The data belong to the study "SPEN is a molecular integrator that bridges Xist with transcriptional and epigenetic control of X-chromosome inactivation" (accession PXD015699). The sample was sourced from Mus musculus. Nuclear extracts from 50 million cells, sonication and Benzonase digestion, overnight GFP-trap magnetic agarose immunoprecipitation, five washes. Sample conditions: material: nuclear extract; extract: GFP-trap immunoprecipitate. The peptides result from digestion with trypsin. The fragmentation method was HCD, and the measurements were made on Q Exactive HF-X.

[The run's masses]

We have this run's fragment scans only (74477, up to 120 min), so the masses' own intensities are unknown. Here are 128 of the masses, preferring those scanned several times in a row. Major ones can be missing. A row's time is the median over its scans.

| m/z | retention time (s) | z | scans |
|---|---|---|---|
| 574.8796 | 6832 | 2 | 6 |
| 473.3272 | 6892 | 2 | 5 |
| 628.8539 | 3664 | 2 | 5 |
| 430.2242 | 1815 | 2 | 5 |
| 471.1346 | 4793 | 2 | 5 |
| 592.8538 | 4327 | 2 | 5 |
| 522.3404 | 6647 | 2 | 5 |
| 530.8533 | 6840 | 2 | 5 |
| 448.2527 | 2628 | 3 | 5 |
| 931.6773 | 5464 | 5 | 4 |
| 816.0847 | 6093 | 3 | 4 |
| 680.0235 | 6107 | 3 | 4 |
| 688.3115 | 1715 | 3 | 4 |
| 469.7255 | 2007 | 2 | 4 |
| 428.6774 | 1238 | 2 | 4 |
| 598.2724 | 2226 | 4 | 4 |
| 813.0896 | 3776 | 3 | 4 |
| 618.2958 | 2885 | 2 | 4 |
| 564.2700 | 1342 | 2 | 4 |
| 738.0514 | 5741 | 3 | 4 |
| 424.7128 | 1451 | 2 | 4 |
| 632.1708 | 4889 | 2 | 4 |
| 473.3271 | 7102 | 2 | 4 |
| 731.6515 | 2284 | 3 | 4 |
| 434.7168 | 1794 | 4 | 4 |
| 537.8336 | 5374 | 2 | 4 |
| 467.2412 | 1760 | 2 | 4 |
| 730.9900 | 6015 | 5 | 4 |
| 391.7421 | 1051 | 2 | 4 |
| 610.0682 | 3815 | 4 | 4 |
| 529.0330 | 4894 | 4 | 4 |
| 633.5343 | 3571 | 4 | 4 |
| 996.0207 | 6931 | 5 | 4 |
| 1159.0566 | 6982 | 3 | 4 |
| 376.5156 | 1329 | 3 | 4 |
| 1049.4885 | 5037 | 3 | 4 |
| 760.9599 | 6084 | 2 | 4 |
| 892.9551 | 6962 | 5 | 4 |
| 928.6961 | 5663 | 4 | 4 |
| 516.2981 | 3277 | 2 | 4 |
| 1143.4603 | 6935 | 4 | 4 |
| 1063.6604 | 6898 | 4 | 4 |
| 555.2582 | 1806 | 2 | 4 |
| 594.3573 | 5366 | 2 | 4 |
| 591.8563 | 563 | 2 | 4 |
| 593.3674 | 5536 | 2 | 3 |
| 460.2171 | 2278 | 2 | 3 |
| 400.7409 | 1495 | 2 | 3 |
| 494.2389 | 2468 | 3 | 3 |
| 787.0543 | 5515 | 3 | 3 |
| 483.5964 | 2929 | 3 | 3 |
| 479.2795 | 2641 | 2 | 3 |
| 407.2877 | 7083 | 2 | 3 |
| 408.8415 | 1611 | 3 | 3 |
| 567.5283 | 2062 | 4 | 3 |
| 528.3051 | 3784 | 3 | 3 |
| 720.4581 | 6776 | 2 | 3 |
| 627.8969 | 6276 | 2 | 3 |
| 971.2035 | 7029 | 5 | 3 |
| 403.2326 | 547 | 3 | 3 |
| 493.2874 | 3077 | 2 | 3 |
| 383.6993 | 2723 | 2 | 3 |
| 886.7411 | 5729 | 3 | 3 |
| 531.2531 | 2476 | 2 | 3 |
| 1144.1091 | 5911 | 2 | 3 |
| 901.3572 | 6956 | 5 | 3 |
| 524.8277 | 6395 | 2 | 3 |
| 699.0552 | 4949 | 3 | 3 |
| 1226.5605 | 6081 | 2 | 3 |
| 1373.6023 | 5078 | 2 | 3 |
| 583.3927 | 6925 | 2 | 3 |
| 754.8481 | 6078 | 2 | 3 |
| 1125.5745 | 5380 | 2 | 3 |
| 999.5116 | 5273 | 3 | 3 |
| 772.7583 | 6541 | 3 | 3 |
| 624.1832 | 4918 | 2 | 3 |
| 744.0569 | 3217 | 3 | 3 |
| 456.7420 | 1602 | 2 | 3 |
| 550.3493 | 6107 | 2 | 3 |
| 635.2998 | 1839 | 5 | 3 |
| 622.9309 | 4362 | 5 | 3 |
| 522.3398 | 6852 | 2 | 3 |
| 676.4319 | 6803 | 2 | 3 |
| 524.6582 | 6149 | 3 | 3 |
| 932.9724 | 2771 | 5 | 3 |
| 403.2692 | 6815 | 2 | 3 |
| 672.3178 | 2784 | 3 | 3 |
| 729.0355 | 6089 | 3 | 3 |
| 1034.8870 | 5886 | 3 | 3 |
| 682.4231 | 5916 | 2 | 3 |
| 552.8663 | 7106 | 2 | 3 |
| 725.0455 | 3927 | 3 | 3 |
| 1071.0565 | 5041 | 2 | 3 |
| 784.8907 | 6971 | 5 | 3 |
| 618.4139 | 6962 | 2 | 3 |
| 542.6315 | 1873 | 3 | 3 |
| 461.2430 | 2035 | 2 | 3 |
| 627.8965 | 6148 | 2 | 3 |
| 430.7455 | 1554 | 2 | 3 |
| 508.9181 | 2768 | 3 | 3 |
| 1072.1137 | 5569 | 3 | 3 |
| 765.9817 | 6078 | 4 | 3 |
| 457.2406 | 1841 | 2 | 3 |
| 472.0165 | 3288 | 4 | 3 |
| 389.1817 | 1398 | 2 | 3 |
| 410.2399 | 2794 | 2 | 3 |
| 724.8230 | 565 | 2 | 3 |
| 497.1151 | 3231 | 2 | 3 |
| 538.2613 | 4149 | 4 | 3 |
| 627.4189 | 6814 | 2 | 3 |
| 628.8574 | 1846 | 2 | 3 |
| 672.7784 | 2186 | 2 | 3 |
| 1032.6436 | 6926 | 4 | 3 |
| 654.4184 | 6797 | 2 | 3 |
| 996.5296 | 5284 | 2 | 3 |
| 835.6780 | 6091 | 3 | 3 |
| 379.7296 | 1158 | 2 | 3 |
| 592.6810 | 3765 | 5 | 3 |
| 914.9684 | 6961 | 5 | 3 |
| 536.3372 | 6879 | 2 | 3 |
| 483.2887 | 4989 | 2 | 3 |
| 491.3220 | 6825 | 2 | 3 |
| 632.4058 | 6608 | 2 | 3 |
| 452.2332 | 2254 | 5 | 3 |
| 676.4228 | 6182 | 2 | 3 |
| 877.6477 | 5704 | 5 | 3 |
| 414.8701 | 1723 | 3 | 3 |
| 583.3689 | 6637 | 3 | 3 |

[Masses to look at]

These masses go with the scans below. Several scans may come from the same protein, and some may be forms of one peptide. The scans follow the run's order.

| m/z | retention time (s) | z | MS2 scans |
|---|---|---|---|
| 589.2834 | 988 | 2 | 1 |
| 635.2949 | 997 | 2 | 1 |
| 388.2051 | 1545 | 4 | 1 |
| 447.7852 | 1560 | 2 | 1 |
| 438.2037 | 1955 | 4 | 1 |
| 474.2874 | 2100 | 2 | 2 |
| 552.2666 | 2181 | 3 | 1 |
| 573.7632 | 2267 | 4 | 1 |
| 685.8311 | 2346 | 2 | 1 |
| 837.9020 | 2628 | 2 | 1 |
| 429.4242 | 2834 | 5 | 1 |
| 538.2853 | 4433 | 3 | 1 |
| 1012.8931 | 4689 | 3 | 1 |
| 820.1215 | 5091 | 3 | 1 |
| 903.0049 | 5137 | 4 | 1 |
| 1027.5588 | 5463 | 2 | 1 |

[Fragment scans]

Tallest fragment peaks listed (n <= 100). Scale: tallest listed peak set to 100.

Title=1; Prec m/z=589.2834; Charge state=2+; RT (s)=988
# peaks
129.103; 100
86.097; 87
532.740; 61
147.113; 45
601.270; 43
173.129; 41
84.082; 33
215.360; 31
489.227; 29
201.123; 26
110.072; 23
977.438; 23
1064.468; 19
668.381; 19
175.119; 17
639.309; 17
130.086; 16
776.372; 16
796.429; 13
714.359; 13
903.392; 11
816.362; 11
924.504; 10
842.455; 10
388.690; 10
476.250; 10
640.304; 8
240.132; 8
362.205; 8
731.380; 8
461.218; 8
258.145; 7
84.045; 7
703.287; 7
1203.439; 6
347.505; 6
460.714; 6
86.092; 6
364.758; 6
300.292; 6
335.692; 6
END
Best hit: LSGGSHYNSQK
Confidence in the match: 99%
Source protein: Protein FAM76A (Fam76a, Q922G2)
Explained peaks:
- 147.113: y1
- 362.205: y3
- 476.250: y4
- 639.309: y5
- 776.372: y6
- 388.690: y6 2+
- 460.714: y8 2+
- 977.438: y9
- 489.227: y9 2+
- 1064.468: y10
- 532.740: y10 2+
- 201.123: b2
- 258.145: b3
- 816.362: b8
- 903.392: b9
- 129.103: y1-H2O
- 130.086: y1-NH3
- 240.132: b3-H2O
- 173.129: a2
- 84.045: Q-NH3 immonium
- 84.082: K-NH3 immonium
- 86.097: L/I immonium
- 110.072: H immonium

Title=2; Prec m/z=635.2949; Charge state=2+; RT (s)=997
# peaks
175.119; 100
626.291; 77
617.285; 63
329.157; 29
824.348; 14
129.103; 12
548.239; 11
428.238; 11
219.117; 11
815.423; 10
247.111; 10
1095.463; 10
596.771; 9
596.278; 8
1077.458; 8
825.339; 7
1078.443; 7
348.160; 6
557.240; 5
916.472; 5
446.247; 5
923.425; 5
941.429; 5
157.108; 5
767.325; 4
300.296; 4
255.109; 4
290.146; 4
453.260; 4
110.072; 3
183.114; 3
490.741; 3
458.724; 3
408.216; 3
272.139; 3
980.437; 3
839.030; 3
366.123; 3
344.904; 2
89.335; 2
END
Best hit: RGDGWHDRDR
Confidence in the match: 99%
Source protein: Nuclear RNA export factor 1 (Nxf1, Q99JX7)
Explained peaks:
- 175.119: y1
- 290.146: y2
- 446.247: y3
- 941.429: y7
- 557.240: y9 2+
- 329.157: b3
- 824.348: b7
- 980.437: b8
- 1095.463: b9
- 548.239: b9 2+
- 157.108: y1-H2O
- 272.139: y2-H2O
- 428.238: y3-H2O
- 923.425: y7-H2O
- 1077.458: b9-H2O
- 1078.443: b9-NH3
- 626.291: p-H2O 2+
- 110.072: H immonium

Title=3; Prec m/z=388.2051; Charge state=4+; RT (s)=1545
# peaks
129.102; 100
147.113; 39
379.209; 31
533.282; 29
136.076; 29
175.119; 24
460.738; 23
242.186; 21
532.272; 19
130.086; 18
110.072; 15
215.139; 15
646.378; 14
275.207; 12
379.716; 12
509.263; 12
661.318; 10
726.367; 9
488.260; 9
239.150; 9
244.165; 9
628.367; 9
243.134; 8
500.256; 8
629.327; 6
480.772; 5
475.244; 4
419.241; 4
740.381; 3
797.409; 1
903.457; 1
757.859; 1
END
Best hit: VRYNPYTNRPNR
Confidence in the match: 90%
Source protein: Nuclear RNA export factor 1 (Nxf1, Q99JX7)
Explained peaks:
- 175.119: y1
- 379.209: y6 2+
- 460.738: y7 2+
- 509.263: y8 2+
- 419.241: b3
- 533.282: b4
- 740.381: y6-NH3
- 903.457: y7-NH3
- 500.256: y8-H2O 2+
- 239.150: b2-NH3
- 136.076: Y immonium

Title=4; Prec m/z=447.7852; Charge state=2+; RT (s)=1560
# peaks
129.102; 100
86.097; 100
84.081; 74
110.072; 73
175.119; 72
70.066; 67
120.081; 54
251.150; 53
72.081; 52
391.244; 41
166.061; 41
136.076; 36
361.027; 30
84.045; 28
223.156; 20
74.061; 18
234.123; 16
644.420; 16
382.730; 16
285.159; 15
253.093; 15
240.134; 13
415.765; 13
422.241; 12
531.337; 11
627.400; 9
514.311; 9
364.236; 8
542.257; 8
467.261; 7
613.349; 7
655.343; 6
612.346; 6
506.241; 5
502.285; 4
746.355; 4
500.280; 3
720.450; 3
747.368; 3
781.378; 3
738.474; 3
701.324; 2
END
Best hit: IHITVRR
Confidence in the match: 95%
Source protein: Nuclear RNA export factor 1 (Nxf1, Q99JX7)
Explained peaks:
- 175.119: y1
- 531.337: y4
- 644.420: y5
- 391.244: y6 2+
- 251.150: b2
- 364.236: b3
- 720.450: b6
- 514.311: y4-NH3
- 627.400: y5-NH3
- 382.730: y6-NH3 2+
- 223.156: a2
- 72.081: V immonium
- 74.061: T immonium
- 86.097: L/I immonium
- 110.072: H immonium

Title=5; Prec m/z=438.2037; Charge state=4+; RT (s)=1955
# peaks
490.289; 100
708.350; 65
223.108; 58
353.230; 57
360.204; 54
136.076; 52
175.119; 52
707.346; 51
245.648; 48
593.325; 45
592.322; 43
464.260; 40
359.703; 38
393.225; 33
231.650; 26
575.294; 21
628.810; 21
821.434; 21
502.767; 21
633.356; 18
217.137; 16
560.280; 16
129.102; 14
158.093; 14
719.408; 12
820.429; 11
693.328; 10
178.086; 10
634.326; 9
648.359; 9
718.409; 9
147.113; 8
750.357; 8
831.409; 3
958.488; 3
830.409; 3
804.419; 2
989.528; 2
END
Best hit: SYNEHDDRVSFPQR
Confidence in the match: 99%
Source protein: Nuclear RNA export factor 1 (Nxf1, Q99JX7)
Explained peaks:
- 175.119: y1
- 634.326: y5
- 502.767: y8 2+
- 560.280: y9 2+
- 628.810: y10 2+
- 693.328: y11 2+
- 750.357: y12 2+
- 158.093: y1-NH3
- 223.108: a2
- 136.076: Y immonium
Probably mixed in: RPVHLDQAAFR/3 at m/z 437.24, with b3 353.230, y3 393.225, y4 464.260, b4 490.289, y5 592.322, y6 707.346, y7 820.429

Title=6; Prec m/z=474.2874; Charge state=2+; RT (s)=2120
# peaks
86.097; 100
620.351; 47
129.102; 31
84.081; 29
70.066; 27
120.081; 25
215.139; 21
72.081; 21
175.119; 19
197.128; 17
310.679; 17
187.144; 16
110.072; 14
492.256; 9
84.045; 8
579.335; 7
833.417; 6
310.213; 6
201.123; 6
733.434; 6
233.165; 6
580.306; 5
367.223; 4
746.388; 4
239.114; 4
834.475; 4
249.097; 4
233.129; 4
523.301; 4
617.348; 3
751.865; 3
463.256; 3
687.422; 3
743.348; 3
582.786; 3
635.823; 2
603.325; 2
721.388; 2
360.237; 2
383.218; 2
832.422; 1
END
Best hit: ITIPYGRK
Confidence in the match: 99%
Source protein: Nuclear RNA export factor 1 (Nxf1, Q99JX7)
Explained peaks:
- 360.237: y3
- 523.301: y4
- 620.351: y5
- 310.679: y5 2+
- 733.434: y6
- 367.223: y6 2+
- 834.475: y7
- 215.139: b2
- 129.102: y1-H2O
- 603.325: y5-NH3
- 197.128: b2-H2O
- 310.213: b3-H2O
- 187.144: a2
- 70.066: P immonium
- 84.081: K-NH3 immonium
- 86.097: L/I immonium

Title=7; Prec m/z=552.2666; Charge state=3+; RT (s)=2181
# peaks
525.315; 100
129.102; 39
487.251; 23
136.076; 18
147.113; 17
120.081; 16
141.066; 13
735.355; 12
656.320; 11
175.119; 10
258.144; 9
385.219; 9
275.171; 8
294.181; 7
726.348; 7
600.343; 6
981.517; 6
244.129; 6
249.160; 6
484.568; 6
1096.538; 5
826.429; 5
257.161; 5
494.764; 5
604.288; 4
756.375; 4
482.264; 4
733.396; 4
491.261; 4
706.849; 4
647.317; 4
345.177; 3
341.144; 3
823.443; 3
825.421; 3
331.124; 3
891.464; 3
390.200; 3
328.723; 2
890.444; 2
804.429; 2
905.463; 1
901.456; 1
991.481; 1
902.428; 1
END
Best hit: GGAGTSQDGTTKNWFK
Confidence in the match: 99%
Source protein: Nuclear RNA export factor 1 (Nxf1, Q99JX7)
Explained peaks:
- 147.113: y1
- 294.181: y2
- 823.443: y6
- 981.517: y8
- 491.261: y8 2+
- 1096.538: y9
- 656.320: y11 2+
- 706.849: y12 2+
- 735.355: y13 2+
- 129.102: y1-H2O
- 604.288: y10-NH3 2+
- 647.317: y11-H2O 2+
- 726.348: y13-H2O 2+
- 331.124: internal SQD
- 120.081: F immonium

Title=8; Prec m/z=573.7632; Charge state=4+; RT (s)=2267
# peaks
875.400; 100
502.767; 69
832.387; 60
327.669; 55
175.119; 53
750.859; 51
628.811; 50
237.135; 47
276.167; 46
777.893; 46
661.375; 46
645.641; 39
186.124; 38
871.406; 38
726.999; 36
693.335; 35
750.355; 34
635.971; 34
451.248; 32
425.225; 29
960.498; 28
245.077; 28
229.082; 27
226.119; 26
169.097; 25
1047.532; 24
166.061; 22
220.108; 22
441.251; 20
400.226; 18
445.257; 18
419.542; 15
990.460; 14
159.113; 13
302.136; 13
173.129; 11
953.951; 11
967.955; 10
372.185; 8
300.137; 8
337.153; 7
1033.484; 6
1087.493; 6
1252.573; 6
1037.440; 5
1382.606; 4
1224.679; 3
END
Against scan 5, this peptide measures about 542.24 Da heavier. Recurring here: that scan's y1, y8 2+, y10 2+, y11 2+ and y12 2+.
Best hit: [Acetyl]-ADEGKSYNEHDDRVSFPQR
Confidence in the match: 99%
Source protein: Nuclear RNA export factor 1 (Nxf1, Q99JX7)
Explained peaks:
- 175.119: y1
- 400.226: y3
- 445.257: y7 2+
- 502.767: y8 2+
- 628.811: y10 2+
- 419.542: y10 3+
- 693.335: y11 2+
- 750.355: y12 2+
- 875.400: y14 2+
- 967.955: y16 2+
- 645.641: y16 3+
- 726.999: y18 3+
- 229.082: b2
- 750.859: y12 2+ isotope

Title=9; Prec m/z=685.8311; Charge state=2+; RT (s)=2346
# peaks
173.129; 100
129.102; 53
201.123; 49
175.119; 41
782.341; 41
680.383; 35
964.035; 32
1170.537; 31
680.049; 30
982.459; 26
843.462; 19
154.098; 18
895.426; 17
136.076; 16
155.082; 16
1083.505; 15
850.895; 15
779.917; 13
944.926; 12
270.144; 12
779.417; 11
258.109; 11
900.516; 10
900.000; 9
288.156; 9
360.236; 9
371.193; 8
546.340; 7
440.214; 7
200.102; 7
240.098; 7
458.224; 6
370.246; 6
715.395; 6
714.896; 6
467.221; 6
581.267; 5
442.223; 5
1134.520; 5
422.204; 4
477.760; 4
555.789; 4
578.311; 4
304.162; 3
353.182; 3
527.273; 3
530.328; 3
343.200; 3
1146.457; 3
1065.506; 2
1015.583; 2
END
Best hit: SLSTSINSNYER
Confidence in the match: 99%
Source protein: E3 ubiquitin-protein ligase RNF168 (Rnf168, Q80XJ2)
Explained peaks:
- 175.119: y1
- 304.162: y2
- 467.221: y3
- 581.267: y4
- 782.341: y6
- 895.426: y7
- 982.459: y8
- 1083.505: y9
- 1170.537: y10
- 201.123: b2
- 288.156: b3
- 270.144: b3-H2O
- 371.193: b4-H2O
- 458.224: b5-H2O
- 173.129: a2
- 136.076: Y immonium

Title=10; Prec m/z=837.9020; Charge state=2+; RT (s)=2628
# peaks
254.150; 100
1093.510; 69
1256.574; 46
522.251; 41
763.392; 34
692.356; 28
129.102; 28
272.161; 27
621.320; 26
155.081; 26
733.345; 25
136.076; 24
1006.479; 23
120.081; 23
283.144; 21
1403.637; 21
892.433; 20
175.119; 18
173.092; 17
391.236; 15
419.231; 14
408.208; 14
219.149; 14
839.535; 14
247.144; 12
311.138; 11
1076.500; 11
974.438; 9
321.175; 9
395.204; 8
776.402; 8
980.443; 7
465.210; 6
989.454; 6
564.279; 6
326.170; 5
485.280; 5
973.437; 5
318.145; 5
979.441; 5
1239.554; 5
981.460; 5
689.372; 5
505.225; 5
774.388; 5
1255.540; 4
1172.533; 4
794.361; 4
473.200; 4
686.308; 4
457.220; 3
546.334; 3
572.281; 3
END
Best hit: ATVFYSNEAAVNSSSK
Confidence in the match: 99%
Source protein: E3 ubiquitin-protein ligase RNF168 (Rnf168, Q80XJ2)
Explained peaks:
- 321.175: y3
- 408.208: y4
- 522.251: y5
- 621.320: y6
- 692.356: y7
- 763.392: y8
- 892.433: y9
- 1006.479: y10
- 1093.510: y11
- 1256.574: y12
- 1403.637: y13
- 173.092: b2
- 272.161: b3
- 419.231: b4
- 129.102: y1-H2O
- 505.225: y5-NH3
- 989.454: y10-NH3
- 1239.554: y12-NH3
- 155.081: b2-H2O
- 254.150: b3-H2O
- 564.279: b5-H2O
- 391.236: a4
- 219.149: internal VF-CO
- 247.144: internal VF
- 283.144: internal FY-CO
- 311.138: internal FY
- 120.081: F immonium
- 136.076: Y immonium

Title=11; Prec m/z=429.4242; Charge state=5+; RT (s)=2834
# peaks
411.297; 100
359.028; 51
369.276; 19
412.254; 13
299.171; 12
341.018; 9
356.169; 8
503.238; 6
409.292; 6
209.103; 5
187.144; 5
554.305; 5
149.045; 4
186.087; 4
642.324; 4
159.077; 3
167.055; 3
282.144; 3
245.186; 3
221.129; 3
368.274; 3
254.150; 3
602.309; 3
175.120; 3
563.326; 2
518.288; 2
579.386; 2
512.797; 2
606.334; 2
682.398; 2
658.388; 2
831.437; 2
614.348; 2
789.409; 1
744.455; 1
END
Best hit: AHFFVEDATTASALKGVNHK
Confidence in the match: 90%
Source protein: Nuclear RNA export factor 1 (Nxf1, Q99JX7)
Explained peaks:
- 554.305: y5
- 682.398: y6
- 512.797: y10 2+
- 563.326: y11 2+
- 209.103: b2
- 356.169: b3
- 503.238: b4
- 602.309: b5

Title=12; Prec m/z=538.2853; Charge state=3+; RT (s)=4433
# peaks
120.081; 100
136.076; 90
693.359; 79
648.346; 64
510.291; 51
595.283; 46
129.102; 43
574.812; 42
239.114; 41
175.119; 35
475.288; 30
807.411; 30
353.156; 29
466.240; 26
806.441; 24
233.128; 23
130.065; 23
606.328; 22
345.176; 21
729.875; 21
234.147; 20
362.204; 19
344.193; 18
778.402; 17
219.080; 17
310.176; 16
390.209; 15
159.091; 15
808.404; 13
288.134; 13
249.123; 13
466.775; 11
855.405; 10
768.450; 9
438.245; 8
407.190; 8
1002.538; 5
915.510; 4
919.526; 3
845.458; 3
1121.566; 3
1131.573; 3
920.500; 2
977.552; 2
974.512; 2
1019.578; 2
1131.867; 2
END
Best hit: YDKTWLLSMIQSK
Confidence in the match: 99%
Source protein: Nuclear RNA export factor 1 (Nxf1, Q99JX7)
Explained peaks:
- 234.147: y2
- 362.204: y3
- 475.288: y4
- 606.328: y5
- 693.359: y6
- 806.441: y7
- 919.526: y8
- 407.190: b3
- 807.411: b6
- 920.500: b7
- 129.102: y1-H2O
- 344.193: y3-H2O
- 345.176: y3-NH3
- 136.076: Y immonium
- 159.091: W immonium
Probably mixed in: THNLEPYFESFINNLRR/4 at m/z 538.28, with y1 175.119, b2 239.114, b3 353.156, b4 466.240, b5 595.283, b7 855.405, y8 1019.578

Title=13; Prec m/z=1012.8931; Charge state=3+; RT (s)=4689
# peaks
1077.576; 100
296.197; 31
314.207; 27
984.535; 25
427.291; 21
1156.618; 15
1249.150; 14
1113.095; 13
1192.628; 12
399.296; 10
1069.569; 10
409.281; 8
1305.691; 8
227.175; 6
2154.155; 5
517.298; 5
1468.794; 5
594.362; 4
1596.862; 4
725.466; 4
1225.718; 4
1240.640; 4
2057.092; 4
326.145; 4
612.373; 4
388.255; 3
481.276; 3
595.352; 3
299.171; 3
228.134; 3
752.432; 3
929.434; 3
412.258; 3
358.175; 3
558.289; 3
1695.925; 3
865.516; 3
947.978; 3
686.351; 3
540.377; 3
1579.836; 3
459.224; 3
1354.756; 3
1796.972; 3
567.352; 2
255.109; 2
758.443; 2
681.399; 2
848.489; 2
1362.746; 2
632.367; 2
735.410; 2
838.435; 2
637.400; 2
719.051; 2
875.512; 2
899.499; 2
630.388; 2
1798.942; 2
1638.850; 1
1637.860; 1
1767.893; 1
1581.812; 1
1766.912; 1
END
Best hit: ISIIINASAPPYTVQNELKPEQIEQLK
Confidence in the match: 98%
Source protein: Nuclear RNA export factor 1 (Nxf1, Q99JX7)
Explained peaks:
- 388.255: y3
- 517.298: y4
- 630.388: y5
- 758.443: y6
- 984.535: y8
- 1225.718: y10
- 1354.756: y11
- 1468.794: y12
- 1596.862: y13
- 1695.925: y14
- 1796.972: y15
- 2057.092: y17
- 2154.155: y18
- 1077.576: y18 2+
- 1113.095: y19 2+
- 1156.618: y20 2+
- 1249.150: y22 2+
- 1305.691: y23 2+
- 314.207: b3
- 427.291: b4
- 540.377: b5
- 612.373: y5-H2O
- 1579.836: y13-NH3
- 1240.640: y22-NH3 2+
- 296.197: b3-H2O
- 409.281: b4-H2O
- 865.516: b9-H2O
- 399.296: a4
- 227.175: internal II
- 228.134: internal IN
- 299.171: internal INA
- 358.175: internal PPY
- 412.258: internal IINA
- 459.224: internal PPYT
- 558.289: internal PPYTV
- 686.351: internal PPYTVQ

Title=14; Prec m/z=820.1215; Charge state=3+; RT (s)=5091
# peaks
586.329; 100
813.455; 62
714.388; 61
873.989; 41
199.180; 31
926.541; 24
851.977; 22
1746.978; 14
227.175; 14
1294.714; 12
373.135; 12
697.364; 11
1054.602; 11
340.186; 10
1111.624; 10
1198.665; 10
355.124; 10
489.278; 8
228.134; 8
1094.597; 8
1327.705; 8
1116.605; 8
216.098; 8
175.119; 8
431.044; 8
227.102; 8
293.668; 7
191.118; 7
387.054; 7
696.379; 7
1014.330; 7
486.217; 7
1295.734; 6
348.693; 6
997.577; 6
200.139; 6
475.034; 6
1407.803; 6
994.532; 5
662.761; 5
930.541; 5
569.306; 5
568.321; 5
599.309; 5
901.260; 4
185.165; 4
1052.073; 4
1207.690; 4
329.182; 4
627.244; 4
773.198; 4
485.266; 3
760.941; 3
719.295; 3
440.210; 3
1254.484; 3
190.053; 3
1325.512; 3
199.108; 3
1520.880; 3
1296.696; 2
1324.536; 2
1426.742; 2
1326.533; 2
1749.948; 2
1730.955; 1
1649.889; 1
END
Best hit: IIEENIPELLSLNLSSNRLYK
Confidence in the match: 99%
Source protein: Nuclear RNA export factor 1 (Nxf1, Q99JX7)
Explained peaks:
- 1094.597: y9
- 1207.690: y10
- 1294.714: y11
- 1407.803: y12
- 1520.880: y13
- 760.941: y13 2+
- 1746.978: y15
- 873.989: y15 2+
- 930.541: y16 2+
- 1052.073: y18 2+
- 1116.605: y19 2+
- 227.175: b2
- 485.266: b4
- 599.309: b5
- 199.180: a2
- 340.186: internal IPE
- 355.124: internal EEN-H2O
- 373.135: internal EEN
- 486.217: internal IEEN

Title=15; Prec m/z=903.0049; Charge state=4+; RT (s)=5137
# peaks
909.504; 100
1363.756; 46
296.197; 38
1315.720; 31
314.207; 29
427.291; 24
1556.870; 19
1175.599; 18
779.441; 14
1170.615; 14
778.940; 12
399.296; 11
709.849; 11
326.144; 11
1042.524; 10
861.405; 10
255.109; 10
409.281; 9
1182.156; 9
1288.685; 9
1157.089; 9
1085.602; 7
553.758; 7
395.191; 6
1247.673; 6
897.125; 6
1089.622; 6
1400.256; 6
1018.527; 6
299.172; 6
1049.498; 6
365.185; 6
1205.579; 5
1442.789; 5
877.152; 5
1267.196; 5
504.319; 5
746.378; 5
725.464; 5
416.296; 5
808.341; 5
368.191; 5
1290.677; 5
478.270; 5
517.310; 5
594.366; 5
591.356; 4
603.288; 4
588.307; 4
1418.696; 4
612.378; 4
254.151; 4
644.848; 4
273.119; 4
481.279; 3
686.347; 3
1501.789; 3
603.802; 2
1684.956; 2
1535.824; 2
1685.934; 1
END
Compared with scan 13, the neutral mass is about 572.33 Da heavier. Shared peaks include that scan's b3 and b4. Moved by the same mass, divided by the ion's charge: scan 13's y4 to 1089.622 (y9 here), y8 to 1556.870 (y13 here), y18 2+ to 1363.756 (y23 2+ here), y20 2+ to 1442.789 (y25 2+ here).
Best hit: ISIIINASAPPYTVQNELKPEQIEQLKLIMSK
Confidence in the match: 90%
Source protein: Nuclear RNA export factor 1 (Nxf1, Q99JX7)
Explained peaks:
- 365.185: y3
- 478.270: y4
- 591.356: y5
- 1089.622: y9
- 1556.870: y13
- 778.940: y13 2+
- 1684.956: y14
- 877.152: y22 3+
- 1363.756: y23 2+
- 909.504: y23 3+
- 1442.789: y25 2+
- 314.207: b3
- 427.291: b4
- 725.464: b7
- 296.197: b3-H2O
- 409.281: b4-H2O
- 399.296: a4
- 255.109: internal NAS-H2O
- 273.119: internal NAS
- 299.172: internal INA
- 686.347: internal PPYTVQ
- 779.441: y13 2+ isotope

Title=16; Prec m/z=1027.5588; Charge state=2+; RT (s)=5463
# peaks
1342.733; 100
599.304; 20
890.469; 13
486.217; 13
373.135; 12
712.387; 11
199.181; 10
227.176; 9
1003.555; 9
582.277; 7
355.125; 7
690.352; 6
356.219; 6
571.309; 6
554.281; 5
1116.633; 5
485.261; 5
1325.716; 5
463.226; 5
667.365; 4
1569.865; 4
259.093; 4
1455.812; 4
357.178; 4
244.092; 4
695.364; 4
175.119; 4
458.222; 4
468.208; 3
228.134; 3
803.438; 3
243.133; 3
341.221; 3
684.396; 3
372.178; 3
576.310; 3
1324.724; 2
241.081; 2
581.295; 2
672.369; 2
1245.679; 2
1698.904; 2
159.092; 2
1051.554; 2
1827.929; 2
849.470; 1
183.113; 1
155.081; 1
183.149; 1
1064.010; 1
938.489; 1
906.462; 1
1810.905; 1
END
Against scan 14, the neutral mass is about 404.24 Da lighter. The peaks in common include scan 14's b2, b4 and b5. Moved by the same mass: scan 14's y9 to 690.352 (y6 here), y10 to 803.438 (y7 here), y11 to 890.469 (y8 here), y12 to 1003.555 (y9 here), y13 to 1116.633 (y10 here).
Best hit: IIEENIPELLSLNLSSNR
Confidence in the match: 99%
Source protein: Nuclear RNA export factor 1 (Nxf1, Q99JX7)
Explained peaks:
- 175.119: y1
- 463.226: y4
- 576.310: y5
- 690.352: y6
- 803.438: y7
- 890.469: y8
- 1003.555: y9
- 1116.633: y10
- 1245.679: y11
- 1342.733: y12
- 1455.812: y13
- 1569.865: y14
- 1698.904: y15
- 1827.929: y16
- 227.176: b2
- 356.219: b3
- 485.261: b4
- 599.304: b5
- 712.387: b6
- 938.489: b8
- 1324.724: y12-H2O
- 1325.716: y12-NH3
- 1810.905: y16-NH3
- 581.295: b5-H2O
- 582.277: b5-NH3
- 695.364: b6-NH3
- 199.181: a2
- 571.309: a5
- 684.396: a6
- 228.134: internal NI
- 241.081: internal EE-H2O
- 243.133: internal IE
- 244.092: internal EN
- 259.093: internal EE
- 355.125: internal EEN-H2O
- 357.178: internal ENI
- 372.178: internal IEE
- 373.135: internal EEN
- 486.217: internal IEEN

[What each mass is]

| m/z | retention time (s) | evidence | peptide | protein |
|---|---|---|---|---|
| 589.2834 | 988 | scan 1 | LSGGSHYNSQK | Fam76a |
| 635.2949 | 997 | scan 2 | RGDGWHDRDR | Nxf1 |
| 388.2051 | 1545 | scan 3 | VRYNPYTNRPNR | Nxf1 |
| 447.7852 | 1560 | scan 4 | IHITVRR | Nxf1 |
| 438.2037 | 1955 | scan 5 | SYNEHDDRVSFPQR | Nxf1 |
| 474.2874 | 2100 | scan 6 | ITIPYGRK | Nxf1 |
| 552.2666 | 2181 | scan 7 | GGAGTSQDGTTKNWFK | Nxf1 |
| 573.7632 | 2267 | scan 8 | [Acetyl]-ADEGKSYNEHDDRVSFPQR | Nxf1 |
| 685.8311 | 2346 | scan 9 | SLSTSINSNYER | Rnf168 |
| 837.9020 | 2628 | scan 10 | ATVFYSNEAAVNSSSK | Rnf168 |
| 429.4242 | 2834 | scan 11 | AHFFVEDATTASALKGVNHK | Nxf1 |
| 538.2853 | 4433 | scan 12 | YDKTWLLSMIQSK | Nxf1 |
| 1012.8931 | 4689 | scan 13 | ISIIINASAPPYTVQNELKPEQIEQLK | Nxf1 |
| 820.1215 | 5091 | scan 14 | IIEENIPELLSLNLSSNRLYK | Nxf1 |
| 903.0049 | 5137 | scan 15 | ISIIINASAPPYTVQNELKPEQIEQLKLIMSK | Nxf1 |
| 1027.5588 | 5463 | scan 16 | IIEENIPELLSLNLSSNR | Nxf1 |

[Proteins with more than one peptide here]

- Scans 2, 3, 4, 5, 6, 7, 8, 11, 12, 13, 14, 15 and 16: 13 peptides of Nuclear RNA export factor 1 (Nxf1, Q99JX7). These scans cover residues 2-20, 69-97, 105-141, 158-177, 186-217 and 258-278 of its 618 residues.
- Scans 9 and 10: 2 peptides of E3 ubiquitin-protein ligase RNF168 (Rnf168, Q80XJ2). These scans cover residues 181-192 and 334-349 of its 565 residues.